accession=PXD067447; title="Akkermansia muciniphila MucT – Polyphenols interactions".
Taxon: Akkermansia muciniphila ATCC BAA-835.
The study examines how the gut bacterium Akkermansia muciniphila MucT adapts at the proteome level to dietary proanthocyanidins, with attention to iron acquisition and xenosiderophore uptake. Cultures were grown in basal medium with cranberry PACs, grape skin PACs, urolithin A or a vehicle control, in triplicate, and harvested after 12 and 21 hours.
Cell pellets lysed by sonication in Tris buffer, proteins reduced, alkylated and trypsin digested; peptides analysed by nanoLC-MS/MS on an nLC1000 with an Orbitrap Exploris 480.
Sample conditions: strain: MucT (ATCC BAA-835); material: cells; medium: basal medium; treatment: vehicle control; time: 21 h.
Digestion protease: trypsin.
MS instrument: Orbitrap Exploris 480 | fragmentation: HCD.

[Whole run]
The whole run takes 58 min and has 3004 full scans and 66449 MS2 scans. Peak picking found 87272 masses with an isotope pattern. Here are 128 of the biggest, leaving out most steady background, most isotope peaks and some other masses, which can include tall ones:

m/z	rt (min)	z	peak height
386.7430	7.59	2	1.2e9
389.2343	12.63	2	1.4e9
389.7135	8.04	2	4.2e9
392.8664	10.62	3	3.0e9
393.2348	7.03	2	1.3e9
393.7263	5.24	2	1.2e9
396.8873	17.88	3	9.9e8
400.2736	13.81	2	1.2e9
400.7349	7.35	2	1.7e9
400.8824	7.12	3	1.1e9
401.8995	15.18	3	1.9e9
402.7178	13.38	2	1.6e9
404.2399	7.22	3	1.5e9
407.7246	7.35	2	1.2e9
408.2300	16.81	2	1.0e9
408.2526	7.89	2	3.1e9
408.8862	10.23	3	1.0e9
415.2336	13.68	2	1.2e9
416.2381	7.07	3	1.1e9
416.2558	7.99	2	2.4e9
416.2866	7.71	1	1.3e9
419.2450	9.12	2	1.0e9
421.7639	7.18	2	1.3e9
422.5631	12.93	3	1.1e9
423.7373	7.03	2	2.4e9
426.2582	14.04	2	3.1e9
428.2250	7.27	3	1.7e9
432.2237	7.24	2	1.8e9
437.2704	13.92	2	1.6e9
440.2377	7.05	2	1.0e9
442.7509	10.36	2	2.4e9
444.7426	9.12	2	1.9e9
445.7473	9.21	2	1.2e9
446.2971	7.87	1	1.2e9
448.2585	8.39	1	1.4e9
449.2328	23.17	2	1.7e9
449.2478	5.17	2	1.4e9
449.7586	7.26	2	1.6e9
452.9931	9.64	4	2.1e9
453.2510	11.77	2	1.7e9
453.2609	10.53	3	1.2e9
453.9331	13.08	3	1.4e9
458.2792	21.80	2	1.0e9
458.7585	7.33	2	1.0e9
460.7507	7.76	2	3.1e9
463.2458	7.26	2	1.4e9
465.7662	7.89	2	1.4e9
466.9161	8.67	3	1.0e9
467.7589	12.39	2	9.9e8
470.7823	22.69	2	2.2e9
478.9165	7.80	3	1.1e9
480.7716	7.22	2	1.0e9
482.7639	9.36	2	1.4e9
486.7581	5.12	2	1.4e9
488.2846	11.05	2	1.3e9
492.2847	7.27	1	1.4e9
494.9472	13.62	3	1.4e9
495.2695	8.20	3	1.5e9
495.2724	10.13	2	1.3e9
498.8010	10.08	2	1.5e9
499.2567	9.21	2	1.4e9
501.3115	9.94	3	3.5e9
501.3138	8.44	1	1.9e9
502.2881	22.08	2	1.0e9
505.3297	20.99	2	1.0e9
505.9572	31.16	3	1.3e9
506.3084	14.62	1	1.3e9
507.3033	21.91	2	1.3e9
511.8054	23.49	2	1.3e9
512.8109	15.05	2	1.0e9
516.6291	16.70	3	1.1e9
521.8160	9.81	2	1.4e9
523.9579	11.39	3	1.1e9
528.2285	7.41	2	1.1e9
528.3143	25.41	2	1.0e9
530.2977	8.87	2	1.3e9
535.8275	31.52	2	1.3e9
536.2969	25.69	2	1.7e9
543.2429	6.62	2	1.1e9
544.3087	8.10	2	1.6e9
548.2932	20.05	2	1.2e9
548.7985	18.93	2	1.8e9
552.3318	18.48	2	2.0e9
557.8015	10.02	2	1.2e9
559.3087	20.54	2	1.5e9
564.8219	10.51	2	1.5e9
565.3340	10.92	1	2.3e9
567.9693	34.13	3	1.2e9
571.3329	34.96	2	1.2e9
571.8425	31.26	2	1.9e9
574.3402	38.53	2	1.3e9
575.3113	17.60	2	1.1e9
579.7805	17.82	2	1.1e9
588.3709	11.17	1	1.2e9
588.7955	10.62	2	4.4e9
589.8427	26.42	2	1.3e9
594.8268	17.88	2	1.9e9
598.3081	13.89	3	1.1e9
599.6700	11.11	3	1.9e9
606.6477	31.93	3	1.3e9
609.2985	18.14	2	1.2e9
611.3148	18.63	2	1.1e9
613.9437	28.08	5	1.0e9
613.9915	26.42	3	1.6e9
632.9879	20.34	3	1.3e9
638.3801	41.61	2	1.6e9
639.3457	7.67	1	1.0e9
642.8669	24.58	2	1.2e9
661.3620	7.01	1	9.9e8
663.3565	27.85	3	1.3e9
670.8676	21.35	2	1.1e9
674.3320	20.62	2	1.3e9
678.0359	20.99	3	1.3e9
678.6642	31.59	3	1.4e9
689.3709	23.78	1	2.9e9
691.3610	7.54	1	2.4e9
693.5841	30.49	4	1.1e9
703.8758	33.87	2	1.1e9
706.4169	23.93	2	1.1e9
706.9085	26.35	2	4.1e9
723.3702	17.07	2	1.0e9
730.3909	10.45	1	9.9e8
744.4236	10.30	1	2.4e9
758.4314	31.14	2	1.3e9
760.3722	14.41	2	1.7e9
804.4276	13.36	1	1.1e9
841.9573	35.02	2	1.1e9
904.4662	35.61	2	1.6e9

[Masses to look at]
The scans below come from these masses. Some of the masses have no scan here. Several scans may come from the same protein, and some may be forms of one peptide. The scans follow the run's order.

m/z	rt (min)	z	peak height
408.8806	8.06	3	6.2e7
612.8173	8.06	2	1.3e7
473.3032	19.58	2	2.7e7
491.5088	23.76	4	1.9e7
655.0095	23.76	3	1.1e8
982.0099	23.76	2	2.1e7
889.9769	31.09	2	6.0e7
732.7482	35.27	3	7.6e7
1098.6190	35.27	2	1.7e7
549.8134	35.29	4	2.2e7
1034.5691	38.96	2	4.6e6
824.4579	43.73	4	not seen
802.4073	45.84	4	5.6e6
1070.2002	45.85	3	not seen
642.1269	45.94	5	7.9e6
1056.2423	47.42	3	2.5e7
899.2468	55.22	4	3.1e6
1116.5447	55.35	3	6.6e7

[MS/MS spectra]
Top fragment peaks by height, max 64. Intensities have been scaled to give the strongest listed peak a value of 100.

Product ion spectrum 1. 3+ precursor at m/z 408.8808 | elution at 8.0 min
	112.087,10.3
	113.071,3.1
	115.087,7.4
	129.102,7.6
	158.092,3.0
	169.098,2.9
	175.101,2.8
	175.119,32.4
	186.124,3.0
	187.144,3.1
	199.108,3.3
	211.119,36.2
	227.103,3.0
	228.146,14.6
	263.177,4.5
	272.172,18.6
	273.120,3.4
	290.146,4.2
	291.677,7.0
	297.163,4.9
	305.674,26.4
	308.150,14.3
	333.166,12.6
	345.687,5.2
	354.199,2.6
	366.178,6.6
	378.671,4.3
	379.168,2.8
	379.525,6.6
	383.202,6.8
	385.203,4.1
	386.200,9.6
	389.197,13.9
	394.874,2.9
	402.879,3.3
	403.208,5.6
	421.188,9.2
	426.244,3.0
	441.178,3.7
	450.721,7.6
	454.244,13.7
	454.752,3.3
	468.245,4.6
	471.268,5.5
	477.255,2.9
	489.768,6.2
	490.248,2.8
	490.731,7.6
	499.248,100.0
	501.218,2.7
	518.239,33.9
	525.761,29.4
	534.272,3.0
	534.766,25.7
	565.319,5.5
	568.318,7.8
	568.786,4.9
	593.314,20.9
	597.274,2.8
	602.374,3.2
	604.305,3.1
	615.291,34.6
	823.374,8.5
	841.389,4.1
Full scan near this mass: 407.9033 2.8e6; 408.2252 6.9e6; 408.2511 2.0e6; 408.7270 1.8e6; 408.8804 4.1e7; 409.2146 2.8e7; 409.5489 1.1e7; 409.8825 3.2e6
Possible sequences:
  ARPERPPMDR (prob. 0.99)
From: Secreted protein (Amuc_1767, B2UMM9)
Peak identities: {"175.119": "y1", "290.146": "y2", "421.188": "y3", "518.239": "y4", "615.291": "y5", "308.150": "y5^2+", "386.200": "y6^2+", "450.721": "y7^2+", "499.248": "y8^2+", "333.166": "y8^3+", "385.203": "y9^3+", "228.146": "b2", "454.244": "b4", "305.674": "b5^2+", "354.199": "b6^2+", "468.245": "b8^2+", "525.761": "b9^2+", "158.092": "y1-NH3", "273.120": "y2-NH3", "490.248": "y8-H2O^2+", "490.731": "y8-NH3^2+", "568.786": "y9-NH3^2+", "211.119": "b2-NH3", "593.314": "b5-NH3", "297.163": "b5-NH3^2+", "345.687": "b6-NH3^2+", "426.244": "a4", "402.879": "prec-H2O^3+", "403.208": "prec-NH3^3+", "199.108": "internal-PE-CO", "227.103": "internal-PE", "383.202": "internal-RPE", "441.178": "internal-PPMD", "112.087": "R-NH3 immonium"}

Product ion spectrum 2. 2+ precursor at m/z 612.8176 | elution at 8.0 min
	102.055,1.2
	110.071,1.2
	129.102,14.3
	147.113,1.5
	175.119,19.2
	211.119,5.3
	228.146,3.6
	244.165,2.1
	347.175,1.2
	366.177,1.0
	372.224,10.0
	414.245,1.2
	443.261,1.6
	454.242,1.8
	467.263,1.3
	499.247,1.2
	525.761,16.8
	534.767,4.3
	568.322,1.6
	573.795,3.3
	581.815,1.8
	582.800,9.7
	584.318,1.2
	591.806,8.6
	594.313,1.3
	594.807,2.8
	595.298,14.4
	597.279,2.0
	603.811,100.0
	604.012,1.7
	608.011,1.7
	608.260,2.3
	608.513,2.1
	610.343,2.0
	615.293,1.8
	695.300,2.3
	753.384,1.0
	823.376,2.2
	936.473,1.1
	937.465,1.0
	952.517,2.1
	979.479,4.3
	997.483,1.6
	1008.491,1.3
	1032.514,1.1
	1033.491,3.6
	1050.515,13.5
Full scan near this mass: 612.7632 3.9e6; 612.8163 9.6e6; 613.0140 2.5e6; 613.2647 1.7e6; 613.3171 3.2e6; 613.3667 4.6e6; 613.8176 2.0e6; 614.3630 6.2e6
Same neutral mass as scan 1, in a different charge state and at about the same time. The peaks in common include that scan's b2, b4, b9^2+, y1, y5 and y8^2+.
Possible sequences:
  ARPERPPMDR (prob. 0.90)
From: Secreted protein (Amuc_1767, B2UMM9)
Peak identities: {"175.119": "y1", "615.293": "y5", "997.483": "y8", "499.247": "y8^2+", "228.146": "b2", "454.242": "b4", "610.343": "b5", "1050.515": "b9", "525.761": "b9^2+", "597.279": "y5-H2O", "753.384": "y6-H2O", "979.479": "y8-H2O", "211.119": "b2-NH3", "1032.514": "b9-H2O", "1033.491": "b9-NH3", "603.811": "prec-H2O^2+", "102.055": "E immonium"}

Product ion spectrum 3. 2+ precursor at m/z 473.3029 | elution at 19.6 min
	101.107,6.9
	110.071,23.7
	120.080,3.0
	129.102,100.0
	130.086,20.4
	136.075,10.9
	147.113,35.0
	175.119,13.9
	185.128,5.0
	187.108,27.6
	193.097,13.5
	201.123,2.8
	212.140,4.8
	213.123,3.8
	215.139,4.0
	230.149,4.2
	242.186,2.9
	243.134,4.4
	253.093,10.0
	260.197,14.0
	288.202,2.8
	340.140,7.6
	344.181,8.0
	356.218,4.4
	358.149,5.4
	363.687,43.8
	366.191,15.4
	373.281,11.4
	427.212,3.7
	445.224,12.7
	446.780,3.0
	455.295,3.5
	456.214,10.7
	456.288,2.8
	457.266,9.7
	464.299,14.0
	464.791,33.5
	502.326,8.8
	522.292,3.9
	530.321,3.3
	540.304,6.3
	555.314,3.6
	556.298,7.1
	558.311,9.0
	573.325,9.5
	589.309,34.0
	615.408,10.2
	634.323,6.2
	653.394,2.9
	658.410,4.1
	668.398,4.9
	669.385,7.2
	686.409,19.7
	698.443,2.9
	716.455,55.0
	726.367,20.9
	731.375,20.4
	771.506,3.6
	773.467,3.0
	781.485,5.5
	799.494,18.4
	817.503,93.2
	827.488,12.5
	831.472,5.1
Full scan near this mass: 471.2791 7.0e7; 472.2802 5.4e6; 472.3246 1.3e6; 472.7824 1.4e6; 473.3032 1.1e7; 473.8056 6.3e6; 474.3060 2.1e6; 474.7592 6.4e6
Possible sequences:
  KTTLELLK (prob. 0.99)
From: Secreted protein (Amuc_1767, B2UMM9)
Peak identities: {"147.113": "y1", "260.197": "y2", "373.281": "y3", "502.326": "y4", "615.408": "y5", "716.455": "y6", "817.503": "y7", "230.149": "b2", "573.325": "b5", "686.409": "b6", "799.494": "b7", "129.102": "y1-H2O", "130.086": "y1-NH3", "242.186": "y2-H2O", "698.443": "y6-H2O", "212.140": "b2-H2O", "213.123": "b2-NH3", "555.314": "b5-H2O", "556.298": "b5-NH3", "668.398": "b6-H2O", "669.385": "b6-NH3", "781.485": "b7-H2O", "101.107": "a1", "658.410": "a6", "464.299": "prec-H2O^2+", "464.791": "prec-NH3^2+", "215.139": "internal-TL", "243.134": "internal-LE", "344.181": "internal-TLE", "356.218": "internal-LEL", "457.266": "internal-TLEL"}

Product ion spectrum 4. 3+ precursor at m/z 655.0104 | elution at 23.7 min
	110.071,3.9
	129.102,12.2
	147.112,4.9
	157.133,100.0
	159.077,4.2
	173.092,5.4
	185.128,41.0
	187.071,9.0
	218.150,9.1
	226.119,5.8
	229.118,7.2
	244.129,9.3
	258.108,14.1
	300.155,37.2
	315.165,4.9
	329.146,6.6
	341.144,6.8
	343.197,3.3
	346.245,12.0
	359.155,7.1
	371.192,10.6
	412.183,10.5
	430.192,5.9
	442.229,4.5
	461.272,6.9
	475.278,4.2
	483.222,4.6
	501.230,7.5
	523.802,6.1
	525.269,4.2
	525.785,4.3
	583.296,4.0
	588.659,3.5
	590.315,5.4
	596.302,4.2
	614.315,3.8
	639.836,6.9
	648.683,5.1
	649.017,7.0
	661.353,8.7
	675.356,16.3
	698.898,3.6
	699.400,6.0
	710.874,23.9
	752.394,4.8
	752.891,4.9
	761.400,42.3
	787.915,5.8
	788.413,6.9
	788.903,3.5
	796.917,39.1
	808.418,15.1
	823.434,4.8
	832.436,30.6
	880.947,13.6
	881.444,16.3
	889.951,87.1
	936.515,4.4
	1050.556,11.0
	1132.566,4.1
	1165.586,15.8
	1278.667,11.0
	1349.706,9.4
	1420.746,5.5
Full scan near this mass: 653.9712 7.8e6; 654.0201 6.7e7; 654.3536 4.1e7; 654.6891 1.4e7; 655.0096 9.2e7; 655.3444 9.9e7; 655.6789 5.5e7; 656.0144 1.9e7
Possible sequences:
  ALDAATAALDNKFAEDKAK (prob. 0.99)
From: Secreted protein (Amuc_1767, B2UMM9)
Peak identities: {"147.112": "y1", "218.150": "y2", "346.245": "y3", "461.272": "y4", "590.315": "y5", "661.353": "y6", "808.418": "y7", "936.515": "y8", "1050.556": "y9", "525.785": "y9^2+", "1165.586": "y10", "583.296": "y10^2+", "1278.667": "y11", "639.836": "y11^2+", "1349.706": "y12", "675.356": "y12^2+", "1420.746": "y13", "710.874": "y13^2+", "761.400": "y14^2+", "796.917": "y15^2+", "832.436": "y16^2+", "889.951": "y17^2+", "185.128": "b2", "300.155": "b3", "371.192": "b4", "442.229": "b5", "614.315": "b7", "129.102": "y1-H2O", "752.394": "y14-H2O^2+", "752.891": "y14-NH3^2+", "787.915": "y15-H2O^2+", "823.434": "y16-H2O^2+", "880.947": "y17-H2O^2+", "881.444": "y17-NH3^2+", "525.269": "b6-H2O", "596.302": "b7-H2O", "157.133": "a2", "343.197": "a4", "159.077": "internal-DA-CO", "173.092": "internal-AT", "187.071": "internal-DA", "229.118": "internal-LD", "244.129": "internal-DK", "258.108": "internal-DAA", "315.165": "internal-DKA", "359.155": "internal-DAAT", "788.413": "y15-H2O^2+ M+1"}

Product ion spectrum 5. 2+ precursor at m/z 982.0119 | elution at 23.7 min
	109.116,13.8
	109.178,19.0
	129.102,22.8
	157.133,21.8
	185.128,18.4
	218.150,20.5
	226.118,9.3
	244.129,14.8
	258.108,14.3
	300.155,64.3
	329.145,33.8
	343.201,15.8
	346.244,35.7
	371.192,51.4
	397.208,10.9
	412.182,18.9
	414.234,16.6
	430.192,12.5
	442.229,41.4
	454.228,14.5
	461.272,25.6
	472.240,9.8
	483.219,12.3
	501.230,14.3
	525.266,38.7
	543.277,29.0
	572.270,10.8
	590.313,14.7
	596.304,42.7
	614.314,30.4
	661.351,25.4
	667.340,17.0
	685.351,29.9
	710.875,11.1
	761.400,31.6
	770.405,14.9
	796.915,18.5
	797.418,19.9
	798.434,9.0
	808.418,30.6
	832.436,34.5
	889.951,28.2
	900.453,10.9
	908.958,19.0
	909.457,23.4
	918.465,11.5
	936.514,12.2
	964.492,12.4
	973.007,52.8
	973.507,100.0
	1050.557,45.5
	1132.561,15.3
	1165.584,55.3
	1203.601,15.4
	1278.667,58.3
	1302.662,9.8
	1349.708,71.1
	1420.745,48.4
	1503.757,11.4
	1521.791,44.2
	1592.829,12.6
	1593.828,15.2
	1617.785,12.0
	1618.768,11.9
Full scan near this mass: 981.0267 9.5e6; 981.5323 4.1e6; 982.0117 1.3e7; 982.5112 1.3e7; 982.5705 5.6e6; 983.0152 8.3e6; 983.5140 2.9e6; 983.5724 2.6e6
Same neutral mass as scan 4, at another charge and at about the same time. Shared peaks include that scan's y11, y12, y13, y13^2+, y14^2+, y15^2+, y16^2+ and y17^2+.
Possible sequences:
  ALDAATAALDNKFAEDKAK (prob. 0.99)
From: Secreted protein (Amuc_1767, B2UMM9)
Peak identities: {"218.150": "y2", "346.244": "y3", "461.272": "y4", "590.313": "y5", "661.351": "y6", "808.418": "y7", "936.514": "y8", "1050.557": "y9", "1165.584": "y10", "1278.667": "y11", "1349.708": "y12", "1420.745": "y13", "710.875": "y13^2+", "1521.791": "y14", "761.400": "y14^2+", "1592.829": "y15", "796.915": "y15^2+", "832.436": "y16^2+", "889.951": "y17^2+", "185.128": "b2", "300.155": "b3", "371.192": "b4", "442.229": "b5", "543.277": "b6", "614.314": "b7", "685.351": "b8", "798.434": "b9", "1302.662": "b13", "1617.785": "b16", "908.958": "b18^2+", "129.102": "y1-H2O", "525.266": "b6-H2O", "596.304": "b7-H2O", "667.340": "b8-H2O", "157.133": "a2", "414.234": "a5", "973.007": "prec-H2O^2+", "244.129": "internal-DK", "258.108": "internal-DAA", "797.418": "y15^2+ M+1", "909.457": "b18^2+ M+1", "973.507": "prec-H2O^2+ M+1", "1593.828": "y15 M+1"}

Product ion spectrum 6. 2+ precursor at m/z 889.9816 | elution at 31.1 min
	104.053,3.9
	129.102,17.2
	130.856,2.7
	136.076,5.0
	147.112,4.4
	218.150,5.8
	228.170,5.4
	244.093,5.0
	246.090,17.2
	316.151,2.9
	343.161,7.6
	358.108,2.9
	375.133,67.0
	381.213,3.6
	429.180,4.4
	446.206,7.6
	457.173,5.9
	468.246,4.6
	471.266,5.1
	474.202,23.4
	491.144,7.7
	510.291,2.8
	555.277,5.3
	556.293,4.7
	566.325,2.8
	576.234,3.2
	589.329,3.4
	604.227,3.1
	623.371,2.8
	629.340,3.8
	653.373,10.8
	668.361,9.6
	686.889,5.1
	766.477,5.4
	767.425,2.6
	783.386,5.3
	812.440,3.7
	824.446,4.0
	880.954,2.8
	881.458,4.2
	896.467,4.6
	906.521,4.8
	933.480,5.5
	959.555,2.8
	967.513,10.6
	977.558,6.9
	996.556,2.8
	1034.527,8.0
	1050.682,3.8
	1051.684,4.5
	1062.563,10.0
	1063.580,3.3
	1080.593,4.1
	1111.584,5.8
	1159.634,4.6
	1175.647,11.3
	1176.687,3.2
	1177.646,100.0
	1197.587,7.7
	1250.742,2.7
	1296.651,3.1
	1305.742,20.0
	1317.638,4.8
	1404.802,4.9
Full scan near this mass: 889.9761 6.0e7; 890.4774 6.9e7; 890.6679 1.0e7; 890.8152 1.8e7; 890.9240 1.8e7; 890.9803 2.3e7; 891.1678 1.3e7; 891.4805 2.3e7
Possible sequences:
  MNEVKPIALDLSSYAK (prob. 0.90)
From: Secreted protein (Amuc_1767, B2UMM9)
Peak identities: {"147.112": "y1", "218.150": "y2", "381.213": "y3", "468.246": "y4", "555.277": "y5", "668.361": "y6", "783.386": "y7", "896.467": "y8", "967.513": "y9", "1080.593": "y10", "1177.646": "y11", "589.329": "y11^2+", "1305.742": "y12", "653.373": "y12^2+", "1404.802": "y13", "767.425": "y14^2+", "824.446": "y15^2+", "246.090": "b2", "375.133": "b3", "474.202": "b4", "812.440": "b7", "996.556": "b9", "1111.584": "b10", "556.293": "b10^2+", "129.102": "y1-H2O", "1159.634": "y11-H2O", "358.108": "b3-NH3", "457.173": "b4-NH3", "446.206": "a4", "881.458": "prec-NH3^2+", "228.170": "internal-VK", "244.093": "internal-NE", "316.151": "internal-DLS", "343.161": "internal-NEV", "510.291": "internal-PIALD", "104.053": "M immonium", "136.076": "Y immonium"}
Looks chimeric with: HRLIVATDAPGLQVYTGEYLPQAR (3+, m/z 890.15): y4 471.266, b8 906.521, y8 933.480, b9 977.558, y9 1034.527, y10 1197.587, y11 1296.651

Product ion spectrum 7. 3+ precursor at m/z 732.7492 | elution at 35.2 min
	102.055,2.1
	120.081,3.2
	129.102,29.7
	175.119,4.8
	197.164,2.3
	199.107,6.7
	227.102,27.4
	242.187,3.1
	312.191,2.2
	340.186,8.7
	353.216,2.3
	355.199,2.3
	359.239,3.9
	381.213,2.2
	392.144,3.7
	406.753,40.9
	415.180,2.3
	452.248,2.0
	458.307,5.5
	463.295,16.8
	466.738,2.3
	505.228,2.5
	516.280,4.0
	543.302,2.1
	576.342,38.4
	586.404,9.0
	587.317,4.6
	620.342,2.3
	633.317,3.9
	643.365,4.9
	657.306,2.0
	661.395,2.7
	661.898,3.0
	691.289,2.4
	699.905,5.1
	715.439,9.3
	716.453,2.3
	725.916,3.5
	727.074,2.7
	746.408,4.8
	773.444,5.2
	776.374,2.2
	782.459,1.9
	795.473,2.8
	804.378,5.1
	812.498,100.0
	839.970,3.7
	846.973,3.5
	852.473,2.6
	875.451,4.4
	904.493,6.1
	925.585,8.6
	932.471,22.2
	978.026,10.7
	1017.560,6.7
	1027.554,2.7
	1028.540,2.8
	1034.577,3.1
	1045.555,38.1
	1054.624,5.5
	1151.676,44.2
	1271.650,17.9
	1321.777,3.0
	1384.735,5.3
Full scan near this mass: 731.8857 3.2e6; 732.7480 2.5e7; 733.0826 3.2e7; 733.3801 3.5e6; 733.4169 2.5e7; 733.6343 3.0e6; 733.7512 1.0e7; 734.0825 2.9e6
Possible sequences:
  KIFEDLEGLPEIPEKVALR (prob. 0.99)
From: Secreted protein (Amuc_1767, B2UMM9)
Peak identities: {"175.119": "y1", "359.239": "y3", "458.307": "y4", "586.404": "y5", "715.439": "y6", "812.498": "y7", "406.753": "y7^2+", "925.585": "y8", "463.295": "y8^2+", "1054.624": "y9", "1151.676": "y10", "576.342": "y10^2+", "1321.777": "y12", "661.395": "y12^2+", "725.916": "y13^2+", "782.459": "y14^2+", "839.970": "y15^2+", "904.493": "y16^2+", "978.026": "y17^2+", "1034.577": "y18^2+", "242.187": "b2", "633.317": "b5", "746.408": "b6", "875.451": "b7", "932.471": "b8", "466.738": "b8^2+", "1045.555": "b9", "1271.650": "b11", "1384.735": "b12", "795.473": "y7-NH3", "1027.554": "b9-H2O", "1017.560": "a9", "727.074": "prec-NH3^3+", "199.107": "internal-PE-CO", "227.102": "internal-PE", "340.186": "internal-LPE", "355.199": "internal-PEK", "392.144": "internal-FED", "415.180": "internal-DLEG", "505.228": "internal-IFED", "102.055": "E immonium", "120.081": "F immonium", "661.898": "y12^2+ M+1"}

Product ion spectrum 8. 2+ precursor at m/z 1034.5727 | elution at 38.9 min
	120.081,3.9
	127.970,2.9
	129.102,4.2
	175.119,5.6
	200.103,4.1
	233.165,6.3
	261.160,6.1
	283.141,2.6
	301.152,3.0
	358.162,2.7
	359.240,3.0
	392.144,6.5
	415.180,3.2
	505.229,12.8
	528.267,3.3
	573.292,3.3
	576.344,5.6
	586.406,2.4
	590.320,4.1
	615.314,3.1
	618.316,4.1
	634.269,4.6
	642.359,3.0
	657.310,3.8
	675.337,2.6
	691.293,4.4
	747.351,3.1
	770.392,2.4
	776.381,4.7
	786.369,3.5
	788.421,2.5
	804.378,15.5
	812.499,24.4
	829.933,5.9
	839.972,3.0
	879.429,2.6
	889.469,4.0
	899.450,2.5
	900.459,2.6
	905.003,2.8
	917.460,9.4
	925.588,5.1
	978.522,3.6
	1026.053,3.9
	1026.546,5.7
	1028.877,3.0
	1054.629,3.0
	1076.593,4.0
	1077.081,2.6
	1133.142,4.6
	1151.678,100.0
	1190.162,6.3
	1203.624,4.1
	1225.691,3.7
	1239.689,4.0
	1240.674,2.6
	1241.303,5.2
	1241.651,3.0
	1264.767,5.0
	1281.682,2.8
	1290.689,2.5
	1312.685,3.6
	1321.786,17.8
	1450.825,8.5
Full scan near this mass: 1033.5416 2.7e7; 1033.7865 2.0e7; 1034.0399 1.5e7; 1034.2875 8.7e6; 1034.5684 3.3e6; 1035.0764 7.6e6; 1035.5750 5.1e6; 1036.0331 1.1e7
Relative to scan 7, the neutral mass is about 128.09 Da lighter. The peaks in common include scan 7's y5, y7, y8, y9, y10, y10^2+, y12 and y15^2+. Moved by the same mass: scan 7's b5 to 505.229 (b4 here), b6 to 618.316 (b5 here), b7 to 747.351 (b6 here), b8 to 804.378 (b7 here), b9 to 917.460 (b8 here).
Possible sequences:
  IFEDLEGLPEIPEKVALR (prob. 0.99)
From: Secreted protein (Amuc_1767, B2UMM9)
Peak identities: {"175.119": "y1", "359.240": "y3", "586.406": "y5", "812.499": "y7", "925.588": "y8", "1054.629": "y9", "1151.678": "y10", "576.344": "y10^2+", "1264.767": "y11", "1321.786": "y12", "1450.825": "y13", "839.972": "y15^2+", "261.160": "b2", "505.229": "b4", "618.316": "b5", "747.351": "b6", "804.378": "b7", "917.460": "b8", "786.369": "b7-H2O", "899.450": "b8-H2O", "233.165": "a2", "590.320": "a5", "776.381": "a7", "889.469": "a8", "1026.053": "prec-NH3^2+", "358.162": "internal-EDL", "392.144": "internal-FED", "415.180": "internal-DLEG", "120.081": "F immonium", "900.459": "b8-H2O M+1"}

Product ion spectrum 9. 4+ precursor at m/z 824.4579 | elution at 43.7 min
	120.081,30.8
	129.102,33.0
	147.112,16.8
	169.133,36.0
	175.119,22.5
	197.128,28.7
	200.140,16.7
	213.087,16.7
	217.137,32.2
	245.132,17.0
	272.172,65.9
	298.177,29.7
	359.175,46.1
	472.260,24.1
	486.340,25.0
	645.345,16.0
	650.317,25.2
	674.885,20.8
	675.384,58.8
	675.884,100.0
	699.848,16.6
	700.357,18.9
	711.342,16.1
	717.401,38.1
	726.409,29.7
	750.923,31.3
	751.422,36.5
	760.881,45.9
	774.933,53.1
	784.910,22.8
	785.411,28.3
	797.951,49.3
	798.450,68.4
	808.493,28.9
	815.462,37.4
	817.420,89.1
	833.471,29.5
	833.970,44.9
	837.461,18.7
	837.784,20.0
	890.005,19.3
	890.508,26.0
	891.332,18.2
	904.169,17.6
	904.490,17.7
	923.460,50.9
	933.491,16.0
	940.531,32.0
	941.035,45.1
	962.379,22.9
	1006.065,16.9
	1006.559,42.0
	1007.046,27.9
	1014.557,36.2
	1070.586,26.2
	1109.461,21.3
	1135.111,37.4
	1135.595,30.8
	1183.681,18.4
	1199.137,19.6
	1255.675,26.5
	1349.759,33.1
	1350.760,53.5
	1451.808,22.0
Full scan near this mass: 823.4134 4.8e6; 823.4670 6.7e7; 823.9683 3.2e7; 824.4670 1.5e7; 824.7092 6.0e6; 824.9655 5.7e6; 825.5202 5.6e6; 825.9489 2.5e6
Possible sequences:
  IMNLLTVLQEQ[Deamidated]MTLAPDAKPDKAGVEAIRK (prob. 0.50)
  IMNLLTVLQEQMTLAPDAKPDKAGVEAIRK isolated at M+1 (prob. 0.15)
The 1 Da shift has two readings: isotope or deamidation.
From: Secreted protein (Amuc_1767, B2UMM9), if the peptide is right
Peak identities, taking the likeliest candidate: {"147.112": "y1", "1183.681": "y11", "797.951": "y15^2+", "833.471": "y16^2+", "890.005": "y17^2+", "940.531": "y18^2+", "1006.065": "y19^2+", "1070.586": "y20^2+", "1135.111": "y21^2+", "1199.137": "y22^2+", "1255.675": "y23^2+", "837.461": "y23^3+", "904.169": "y25^3+", "245.132": "b2", "359.175": "b3", "472.260": "b4", "129.102": "y1-H2O", "200.140": "y3-NH3^2+", "217.137": "a2", "798.450": "y15^2+ M+1", "833.970": "y16^2+ M+1", "890.508": "y17^2+ M+1", "941.035": "y18^2+ M+1"}

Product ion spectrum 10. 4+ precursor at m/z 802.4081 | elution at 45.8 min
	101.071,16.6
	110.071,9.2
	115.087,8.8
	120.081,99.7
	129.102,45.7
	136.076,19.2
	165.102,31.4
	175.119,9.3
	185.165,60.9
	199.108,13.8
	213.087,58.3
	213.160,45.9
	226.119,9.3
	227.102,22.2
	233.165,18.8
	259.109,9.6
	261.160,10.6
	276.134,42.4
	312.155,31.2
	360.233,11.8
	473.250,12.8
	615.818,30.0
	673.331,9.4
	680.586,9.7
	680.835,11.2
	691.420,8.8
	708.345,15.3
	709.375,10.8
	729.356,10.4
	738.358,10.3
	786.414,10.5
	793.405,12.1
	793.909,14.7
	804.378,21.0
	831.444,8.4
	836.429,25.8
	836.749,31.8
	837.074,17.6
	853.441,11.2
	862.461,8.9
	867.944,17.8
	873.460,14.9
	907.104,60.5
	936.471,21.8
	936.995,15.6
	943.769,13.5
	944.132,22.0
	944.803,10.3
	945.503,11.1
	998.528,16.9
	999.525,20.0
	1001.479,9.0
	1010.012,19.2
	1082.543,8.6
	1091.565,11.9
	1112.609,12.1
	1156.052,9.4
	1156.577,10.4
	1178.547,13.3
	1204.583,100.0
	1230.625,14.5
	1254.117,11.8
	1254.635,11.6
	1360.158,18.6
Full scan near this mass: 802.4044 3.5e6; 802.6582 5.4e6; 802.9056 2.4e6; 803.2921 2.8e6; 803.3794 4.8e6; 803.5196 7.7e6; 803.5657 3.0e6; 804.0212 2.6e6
Possible sequences:
  VIFQPDVPEYFHYILDGVEPEMKERR (prob. 0.99)
From: Secreted protein (Amuc_1767, B2UMM9)
Peak identities: {"175.119": "y1", "945.503": "y7", "473.250": "y7^2+", "1230.625": "y10", "615.818": "y10^2+", "673.331": "y11^2+", "786.414": "y13^2+", "867.944": "y14^2+", "936.471": "y15^2+", "1010.012": "y16^2+", "1156.052": "y18^2+", "1204.583": "y19^2+", "1254.117": "y20^2+", "836.429": "y20^3+", "1360.158": "y22^2+", "907.104": "y22^3+", "213.160": "b2", "360.233": "b3", "1156.577": "y9-NH3", "1001.479": "y16-NH3^2+", "1082.543": "y17-H2O^2+", "185.165": "a2", "199.108": "internal-PE-CO", "213.087": "internal-PD", "226.119": "internal-QP", "227.102": "internal-PE", "233.165": "internal-IF-CO", "261.160": "internal-IF", "276.134": "internal-FQ", "312.155": "internal-PDV", "101.071": "Q immonium", "110.071": "H immonium", "120.081": "F immonium", "136.076": "Y immonium"}

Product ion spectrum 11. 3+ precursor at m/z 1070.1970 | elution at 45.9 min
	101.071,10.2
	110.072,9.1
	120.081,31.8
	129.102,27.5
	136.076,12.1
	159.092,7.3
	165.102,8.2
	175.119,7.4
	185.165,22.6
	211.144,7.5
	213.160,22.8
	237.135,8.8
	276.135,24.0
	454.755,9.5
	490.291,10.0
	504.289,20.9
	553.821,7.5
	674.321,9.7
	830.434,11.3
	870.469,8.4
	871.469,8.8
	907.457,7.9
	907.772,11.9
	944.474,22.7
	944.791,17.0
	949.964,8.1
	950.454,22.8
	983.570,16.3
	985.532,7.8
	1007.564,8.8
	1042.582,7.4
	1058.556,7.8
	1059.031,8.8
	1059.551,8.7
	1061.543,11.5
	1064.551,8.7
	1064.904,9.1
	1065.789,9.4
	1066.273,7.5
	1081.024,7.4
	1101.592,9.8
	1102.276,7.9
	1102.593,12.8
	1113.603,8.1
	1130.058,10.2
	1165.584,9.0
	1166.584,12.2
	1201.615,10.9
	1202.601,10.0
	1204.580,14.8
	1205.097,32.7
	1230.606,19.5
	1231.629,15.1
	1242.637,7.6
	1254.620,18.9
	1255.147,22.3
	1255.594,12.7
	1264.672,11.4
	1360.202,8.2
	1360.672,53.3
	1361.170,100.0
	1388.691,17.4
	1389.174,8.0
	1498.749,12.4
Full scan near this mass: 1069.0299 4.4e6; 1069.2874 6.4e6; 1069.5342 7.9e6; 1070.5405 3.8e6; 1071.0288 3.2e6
Possible sequences:
  VIFQ[Deamidated]PDVPEYFHYILDGVEPEMKERR isolated at M+1 (prob. 0.35)
  VIFQPDVPEYFHYILDGVEPEMKERR isolated at M+2 (prob. 0.25)
The 1 Da shift has two readings: isotope or deamidation.
From: Secreted protein (Amuc_1767, B2UMM9), if the peptide is right
Peak identities, taking the likeliest candidate: {"175.119": "y1", "1230.606": "y10", "1204.580": "y19^2+", "213.160": "b2", "830.434": "y6-H2O", "1059.031": "b18-NH3^2+", "185.165": "a2", "110.072": "H immonium", "120.081": "F immonium", "136.076": "Y immonium"}

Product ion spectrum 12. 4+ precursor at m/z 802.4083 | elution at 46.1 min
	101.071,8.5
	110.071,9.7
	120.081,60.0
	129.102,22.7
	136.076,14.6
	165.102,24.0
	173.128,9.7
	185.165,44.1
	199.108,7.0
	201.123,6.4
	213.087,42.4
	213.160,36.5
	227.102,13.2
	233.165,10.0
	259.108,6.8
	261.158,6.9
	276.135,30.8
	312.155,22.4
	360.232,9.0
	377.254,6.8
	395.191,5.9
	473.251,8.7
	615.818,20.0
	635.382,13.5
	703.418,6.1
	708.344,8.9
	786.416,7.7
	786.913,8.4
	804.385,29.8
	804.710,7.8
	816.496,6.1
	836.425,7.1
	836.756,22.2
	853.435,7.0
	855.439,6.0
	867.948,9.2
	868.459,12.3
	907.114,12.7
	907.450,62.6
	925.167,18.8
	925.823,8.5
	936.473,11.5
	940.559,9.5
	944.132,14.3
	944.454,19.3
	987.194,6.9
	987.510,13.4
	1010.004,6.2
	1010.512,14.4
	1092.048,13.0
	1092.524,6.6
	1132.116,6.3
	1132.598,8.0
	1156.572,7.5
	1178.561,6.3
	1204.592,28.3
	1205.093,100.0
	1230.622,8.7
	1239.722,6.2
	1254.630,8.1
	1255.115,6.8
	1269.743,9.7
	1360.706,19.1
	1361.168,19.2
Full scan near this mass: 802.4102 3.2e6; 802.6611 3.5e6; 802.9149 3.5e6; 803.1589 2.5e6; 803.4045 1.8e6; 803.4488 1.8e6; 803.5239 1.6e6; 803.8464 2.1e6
The same precursor as scan 10 and at about the same time. Recurring here: that scan's y10^2+, y13^2+, y14^2+, y15^2+, y16^2+, y19^2+, y20^3+ and y22^3+.
Possible sequences:
  VIFQPDVPEYFHYILDGVEPEMKERR (prob. 0.90)
From: Secreted protein (Amuc_1767, B2UMM9)
Peak identities: {"473.251": "y7^2+", "1230.622": "y10", "615.818": "y10^2+", "786.416": "y13^2+", "867.948": "y14^2+", "936.473": "y15^2+", "1010.004": "y16^2+", "1204.592": "y19^2+", "836.425": "y20^3+", "907.114": "y22^3+", "213.160": "b2", "360.232": "b3", "1156.572": "y9-NH3", "185.165": "a2", "312.155": "internal-PDV", "101.071": "Q immonium", "110.071": "H immonium", "120.081": "F immonium", "136.076": "Y immonium", "786.913": "y13^2+ M+1", "1010.512": "y16^2+ M+1"}

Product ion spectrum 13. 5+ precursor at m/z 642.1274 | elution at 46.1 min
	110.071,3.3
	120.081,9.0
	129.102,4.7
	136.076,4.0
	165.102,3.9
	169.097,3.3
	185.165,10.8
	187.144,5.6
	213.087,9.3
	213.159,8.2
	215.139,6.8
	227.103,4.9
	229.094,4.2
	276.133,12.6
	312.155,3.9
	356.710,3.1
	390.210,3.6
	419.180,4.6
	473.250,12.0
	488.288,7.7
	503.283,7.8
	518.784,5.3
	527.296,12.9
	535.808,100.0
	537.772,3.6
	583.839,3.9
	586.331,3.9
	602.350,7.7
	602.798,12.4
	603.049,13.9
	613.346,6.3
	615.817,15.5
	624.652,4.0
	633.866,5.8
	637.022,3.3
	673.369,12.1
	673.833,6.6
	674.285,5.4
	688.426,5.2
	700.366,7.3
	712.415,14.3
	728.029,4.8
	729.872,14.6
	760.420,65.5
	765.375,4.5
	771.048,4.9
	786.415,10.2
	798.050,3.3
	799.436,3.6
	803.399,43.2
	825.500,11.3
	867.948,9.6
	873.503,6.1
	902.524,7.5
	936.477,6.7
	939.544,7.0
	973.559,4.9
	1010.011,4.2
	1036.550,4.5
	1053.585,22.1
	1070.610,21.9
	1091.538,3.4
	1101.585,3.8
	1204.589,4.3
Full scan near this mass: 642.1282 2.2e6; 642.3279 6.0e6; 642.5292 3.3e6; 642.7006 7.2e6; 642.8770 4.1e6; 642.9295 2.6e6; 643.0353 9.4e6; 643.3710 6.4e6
Same neutral mass as scan 10, in a different charge state and at about the same time. Shared peaks include that scan's b2, y7^2+, y10^2+, y13^2+, y14^2+, y15^2+, y16^2+ and y19^2+.
Possible sequences:
  VIFQPDVPEYFHYILDGVEPEMKERR (prob. 0.99)
From: Secreted protein (Amuc_1767, B2UMM9)
Peak identities: {"473.250": "y7^2+", "537.772": "y8^2+", "615.817": "y10^2+", "729.872": "y12^2+", "786.415": "y13^2+", "867.948": "y14^2+", "936.477": "y15^2+", "624.652": "y15^3+", "1010.011": "y16^2+", "1091.538": "y17^2+", "728.029": "y17^3+", "771.048": "y18^3+", "1204.589": "y19^2+", "803.399": "y19^3+", "213.159": "b2", "488.288": "b4", "700.366": "b6", "799.436": "b7", "185.165": "a2", "312.155": "internal-PDV", "527.296": "internal-HYIL", "110.071": "H immonium", "120.081": "F immonium", "136.076": "Y immonium"}
Looks chimeric with: KIANWVINNISAVLNEK (3+, m/z 642.70): y4 503.283, y5 602.350, b5 613.346, b6 712.415, y7 760.420, b7 825.500, y8 873.503, b8 939.544, b9 1053.585, y10 1101.585

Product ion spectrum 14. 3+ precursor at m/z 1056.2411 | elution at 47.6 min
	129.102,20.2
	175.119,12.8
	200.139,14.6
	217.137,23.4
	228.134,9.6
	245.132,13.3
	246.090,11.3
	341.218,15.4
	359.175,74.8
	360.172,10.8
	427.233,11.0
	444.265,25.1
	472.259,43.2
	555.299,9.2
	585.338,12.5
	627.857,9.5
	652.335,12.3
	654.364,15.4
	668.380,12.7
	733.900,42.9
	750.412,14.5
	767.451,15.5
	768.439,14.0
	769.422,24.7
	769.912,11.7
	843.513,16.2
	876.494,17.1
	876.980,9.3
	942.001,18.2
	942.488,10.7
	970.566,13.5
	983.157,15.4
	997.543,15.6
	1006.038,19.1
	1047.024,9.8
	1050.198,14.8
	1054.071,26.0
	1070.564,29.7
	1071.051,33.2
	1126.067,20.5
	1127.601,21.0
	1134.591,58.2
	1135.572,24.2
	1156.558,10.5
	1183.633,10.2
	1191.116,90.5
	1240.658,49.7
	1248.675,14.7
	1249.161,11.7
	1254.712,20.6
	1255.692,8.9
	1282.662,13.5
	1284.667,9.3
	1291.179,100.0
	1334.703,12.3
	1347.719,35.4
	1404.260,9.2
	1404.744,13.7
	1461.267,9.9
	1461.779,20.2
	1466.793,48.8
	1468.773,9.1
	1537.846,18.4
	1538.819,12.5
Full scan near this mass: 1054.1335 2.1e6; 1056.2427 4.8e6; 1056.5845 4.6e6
Possible sequences:
  IMNLLTVLQEQMTLAPDAKPDKAGVEAIR isolated at M+1 (prob. 0.99)
From: Secreted protein (Amuc_1767, B2UMM9)
Peak identities: {"175.119": "y1", "843.513": "y8", "1254.712": "y12", "627.857": "y12^2+", "1466.793": "y14", "733.900": "y14^2+", "1537.846": "y15", "769.422": "y15^2+", "876.494": "y17^2+", "942.001": "y18^2+", "1006.038": "y19^2+", "1070.564": "y20^2+", "1134.591": "y21^2+", "1191.116": "y22^2+", "1240.658": "y23^2+", "1291.179": "y24^2+", "1347.719": "y25^2+", "1461.267": "y27^2+", "245.132": "b2", "359.175": "b3", "472.259": "b4", "585.338": "b5", "1404.260": "b26^2+", "1126.067": "y21-NH3^2+", "1282.662": "y24-NH3^2+", "668.380": "b6-H2O", "767.451": "b7-H2O", "768.439": "b7-NH3", "217.137": "a2", "444.265": "a4", "200.139": "internal-AK", "228.134": "internal-NL", "246.090": "internal-MN", "341.218": "internal-NLL", "1461.779": "y27^2+ M+1"}

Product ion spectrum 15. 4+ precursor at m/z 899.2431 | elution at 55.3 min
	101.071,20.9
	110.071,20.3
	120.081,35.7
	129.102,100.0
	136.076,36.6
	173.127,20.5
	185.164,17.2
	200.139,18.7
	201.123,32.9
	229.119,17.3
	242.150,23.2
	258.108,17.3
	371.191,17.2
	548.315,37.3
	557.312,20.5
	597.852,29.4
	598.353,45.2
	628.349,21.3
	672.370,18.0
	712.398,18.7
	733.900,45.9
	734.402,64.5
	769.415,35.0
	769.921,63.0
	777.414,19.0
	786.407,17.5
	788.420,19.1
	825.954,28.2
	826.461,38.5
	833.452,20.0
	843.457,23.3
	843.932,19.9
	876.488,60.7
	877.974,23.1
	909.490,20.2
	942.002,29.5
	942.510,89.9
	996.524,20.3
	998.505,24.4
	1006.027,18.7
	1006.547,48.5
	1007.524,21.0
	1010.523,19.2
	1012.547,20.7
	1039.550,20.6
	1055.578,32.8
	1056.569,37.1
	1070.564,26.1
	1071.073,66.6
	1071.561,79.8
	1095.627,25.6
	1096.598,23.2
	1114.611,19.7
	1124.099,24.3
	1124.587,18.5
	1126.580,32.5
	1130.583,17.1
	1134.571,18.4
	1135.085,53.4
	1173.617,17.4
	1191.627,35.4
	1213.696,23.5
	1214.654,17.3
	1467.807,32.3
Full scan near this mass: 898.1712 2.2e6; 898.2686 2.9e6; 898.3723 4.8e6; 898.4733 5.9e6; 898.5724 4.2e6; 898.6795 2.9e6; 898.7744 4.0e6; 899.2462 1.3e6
Possible sequences:
  DIAKIMNLLTVLQEQMTLAPDAKPDKAGVEAIR isolated at M+1 (prob. 0.80)
  DIAKIMNLLTVLQ[Deamidated]EQMTLAPDAKPDKAGVEAIR (prob. 0.05)
The 1 Da shift has two readings: isotope or deamidation.
From: Secreted protein (Amuc_1767, B2UMM9)
Peak identities, taking the likeliest candidate: {"1055.578": "y10", "733.900": "y14^2+", "769.415": "y15^2+", "825.954": "y16^2+", "876.488": "y17^2+", "942.002": "y18^2+", "628.349": "y18^3+", "1006.027": "y19^2+", "1070.564": "y20^2+", "1134.571": "y21^2+", "229.119": "b2", "672.370": "b6", "786.407": "b7", "557.312": "b10^2+", "826.461": "y8-NH3", "1095.627": "b10-H2O", "1096.598": "b10-NH3", "548.315": "b10-H2O^2+", "597.852": "b11-H2O^2+", "598.353": "b11-NH3^2+", "201.123": "a2", "371.191": "internal-LQE", "101.071": "Q immonium", "734.402": "y14^2+ M+1", "769.921": "y15^2+ M+1", "942.510": "y18^2+ M+1", "1071.073": "y20^2+ M+1"}

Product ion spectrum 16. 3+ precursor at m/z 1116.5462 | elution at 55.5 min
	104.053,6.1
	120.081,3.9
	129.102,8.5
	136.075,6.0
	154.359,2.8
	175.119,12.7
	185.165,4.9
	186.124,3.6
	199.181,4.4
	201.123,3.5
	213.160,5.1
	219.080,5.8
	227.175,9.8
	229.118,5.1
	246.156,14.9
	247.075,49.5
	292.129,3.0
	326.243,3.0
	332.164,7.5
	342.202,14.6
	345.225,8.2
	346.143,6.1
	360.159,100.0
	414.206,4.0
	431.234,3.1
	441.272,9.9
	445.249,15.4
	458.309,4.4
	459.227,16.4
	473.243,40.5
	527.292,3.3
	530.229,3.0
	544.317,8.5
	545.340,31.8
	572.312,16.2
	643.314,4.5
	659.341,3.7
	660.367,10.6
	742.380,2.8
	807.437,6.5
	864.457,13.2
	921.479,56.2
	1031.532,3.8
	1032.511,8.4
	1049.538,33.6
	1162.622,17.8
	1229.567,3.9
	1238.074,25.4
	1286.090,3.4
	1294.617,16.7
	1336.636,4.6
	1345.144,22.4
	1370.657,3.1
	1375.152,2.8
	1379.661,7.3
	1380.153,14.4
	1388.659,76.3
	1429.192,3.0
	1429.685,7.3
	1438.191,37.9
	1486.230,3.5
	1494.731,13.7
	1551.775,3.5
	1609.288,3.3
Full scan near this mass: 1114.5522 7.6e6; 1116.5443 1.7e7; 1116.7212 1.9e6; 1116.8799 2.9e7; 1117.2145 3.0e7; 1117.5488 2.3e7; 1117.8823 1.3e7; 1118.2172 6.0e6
Possible sequences: none found

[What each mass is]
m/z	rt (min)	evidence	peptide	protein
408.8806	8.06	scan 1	ARPERPPMDR	Secreted protein (B2UMM9)
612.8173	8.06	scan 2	ARPERPPMDR	Secreted protein (B2UMM9)
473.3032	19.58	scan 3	KTTLELLK	Secreted protein (B2UMM9)
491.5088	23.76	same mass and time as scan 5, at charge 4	ALDAATAALDNKFAEDKAK	Secreted protein (B2UMM9)
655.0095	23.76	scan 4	ALDAATAALDNKFAEDKAK	Secreted protein (B2UMM9)
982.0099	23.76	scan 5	ALDAATAALDNKFAEDKAK	Secreted protein (B2UMM9)
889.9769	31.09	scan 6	MNEVKPIALDLSSYAK	Secreted protein (B2UMM9)
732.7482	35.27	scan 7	KIFEDLEGLPEIPEKVALR	Secreted protein (B2UMM9)
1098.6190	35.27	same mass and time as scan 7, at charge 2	KIFEDLEGLPEIPEKVALR	Secreted protein (B2UMM9)
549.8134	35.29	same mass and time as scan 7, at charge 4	KIFEDLEGLPEIPEKVALR	Secreted protein (B2UMM9)
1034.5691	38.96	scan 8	IFEDLEGLPEIPEKVALR	Secreted protein (B2UMM9)
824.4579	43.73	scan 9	IMNLLTVLQEQ[Deamidated]MTLAPDAKPDKAGVEAIRK (uncertain)	Secreted protein (B2UMM9), if the peptide is right
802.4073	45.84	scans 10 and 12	VIFQPDVPEYFHYILDGVEPEMKERR	Secreted protein (B2UMM9)
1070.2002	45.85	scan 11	VIFQ[Deamidated]PDVPEYFHYILDGVEPEMKERR isolated at M+1 (only a guess)	Secreted protein (B2UMM9), if the peptide is right
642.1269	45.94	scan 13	VIFQPDVPEYFHYILDGVEPEMKERR	Secreted protein (B2UMM9)
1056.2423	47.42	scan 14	IMNLLTVLQEQMTLAPDAKPDKAGVEAIR isolated at M+1	Secreted protein (B2UMM9)
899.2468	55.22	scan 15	DIAKIMNLLTVLQEQMTLAPDAKPDKAGVEAIR isolated at M+1 (uncertain)	Secreted protein (B2UMM9)
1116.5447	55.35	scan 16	unknown	-

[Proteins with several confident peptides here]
- Scans 1, 2, 3, 4, 5, 6, 7, 8, 10, 12, 13, 14 and 15: 9 peptides of Secreted protein (Amuc_1767, B2UMM9). These scans cover residues 75-103, 126-141 and 203-288 of its 296 residues. Scans 9 and 11 may belong here too.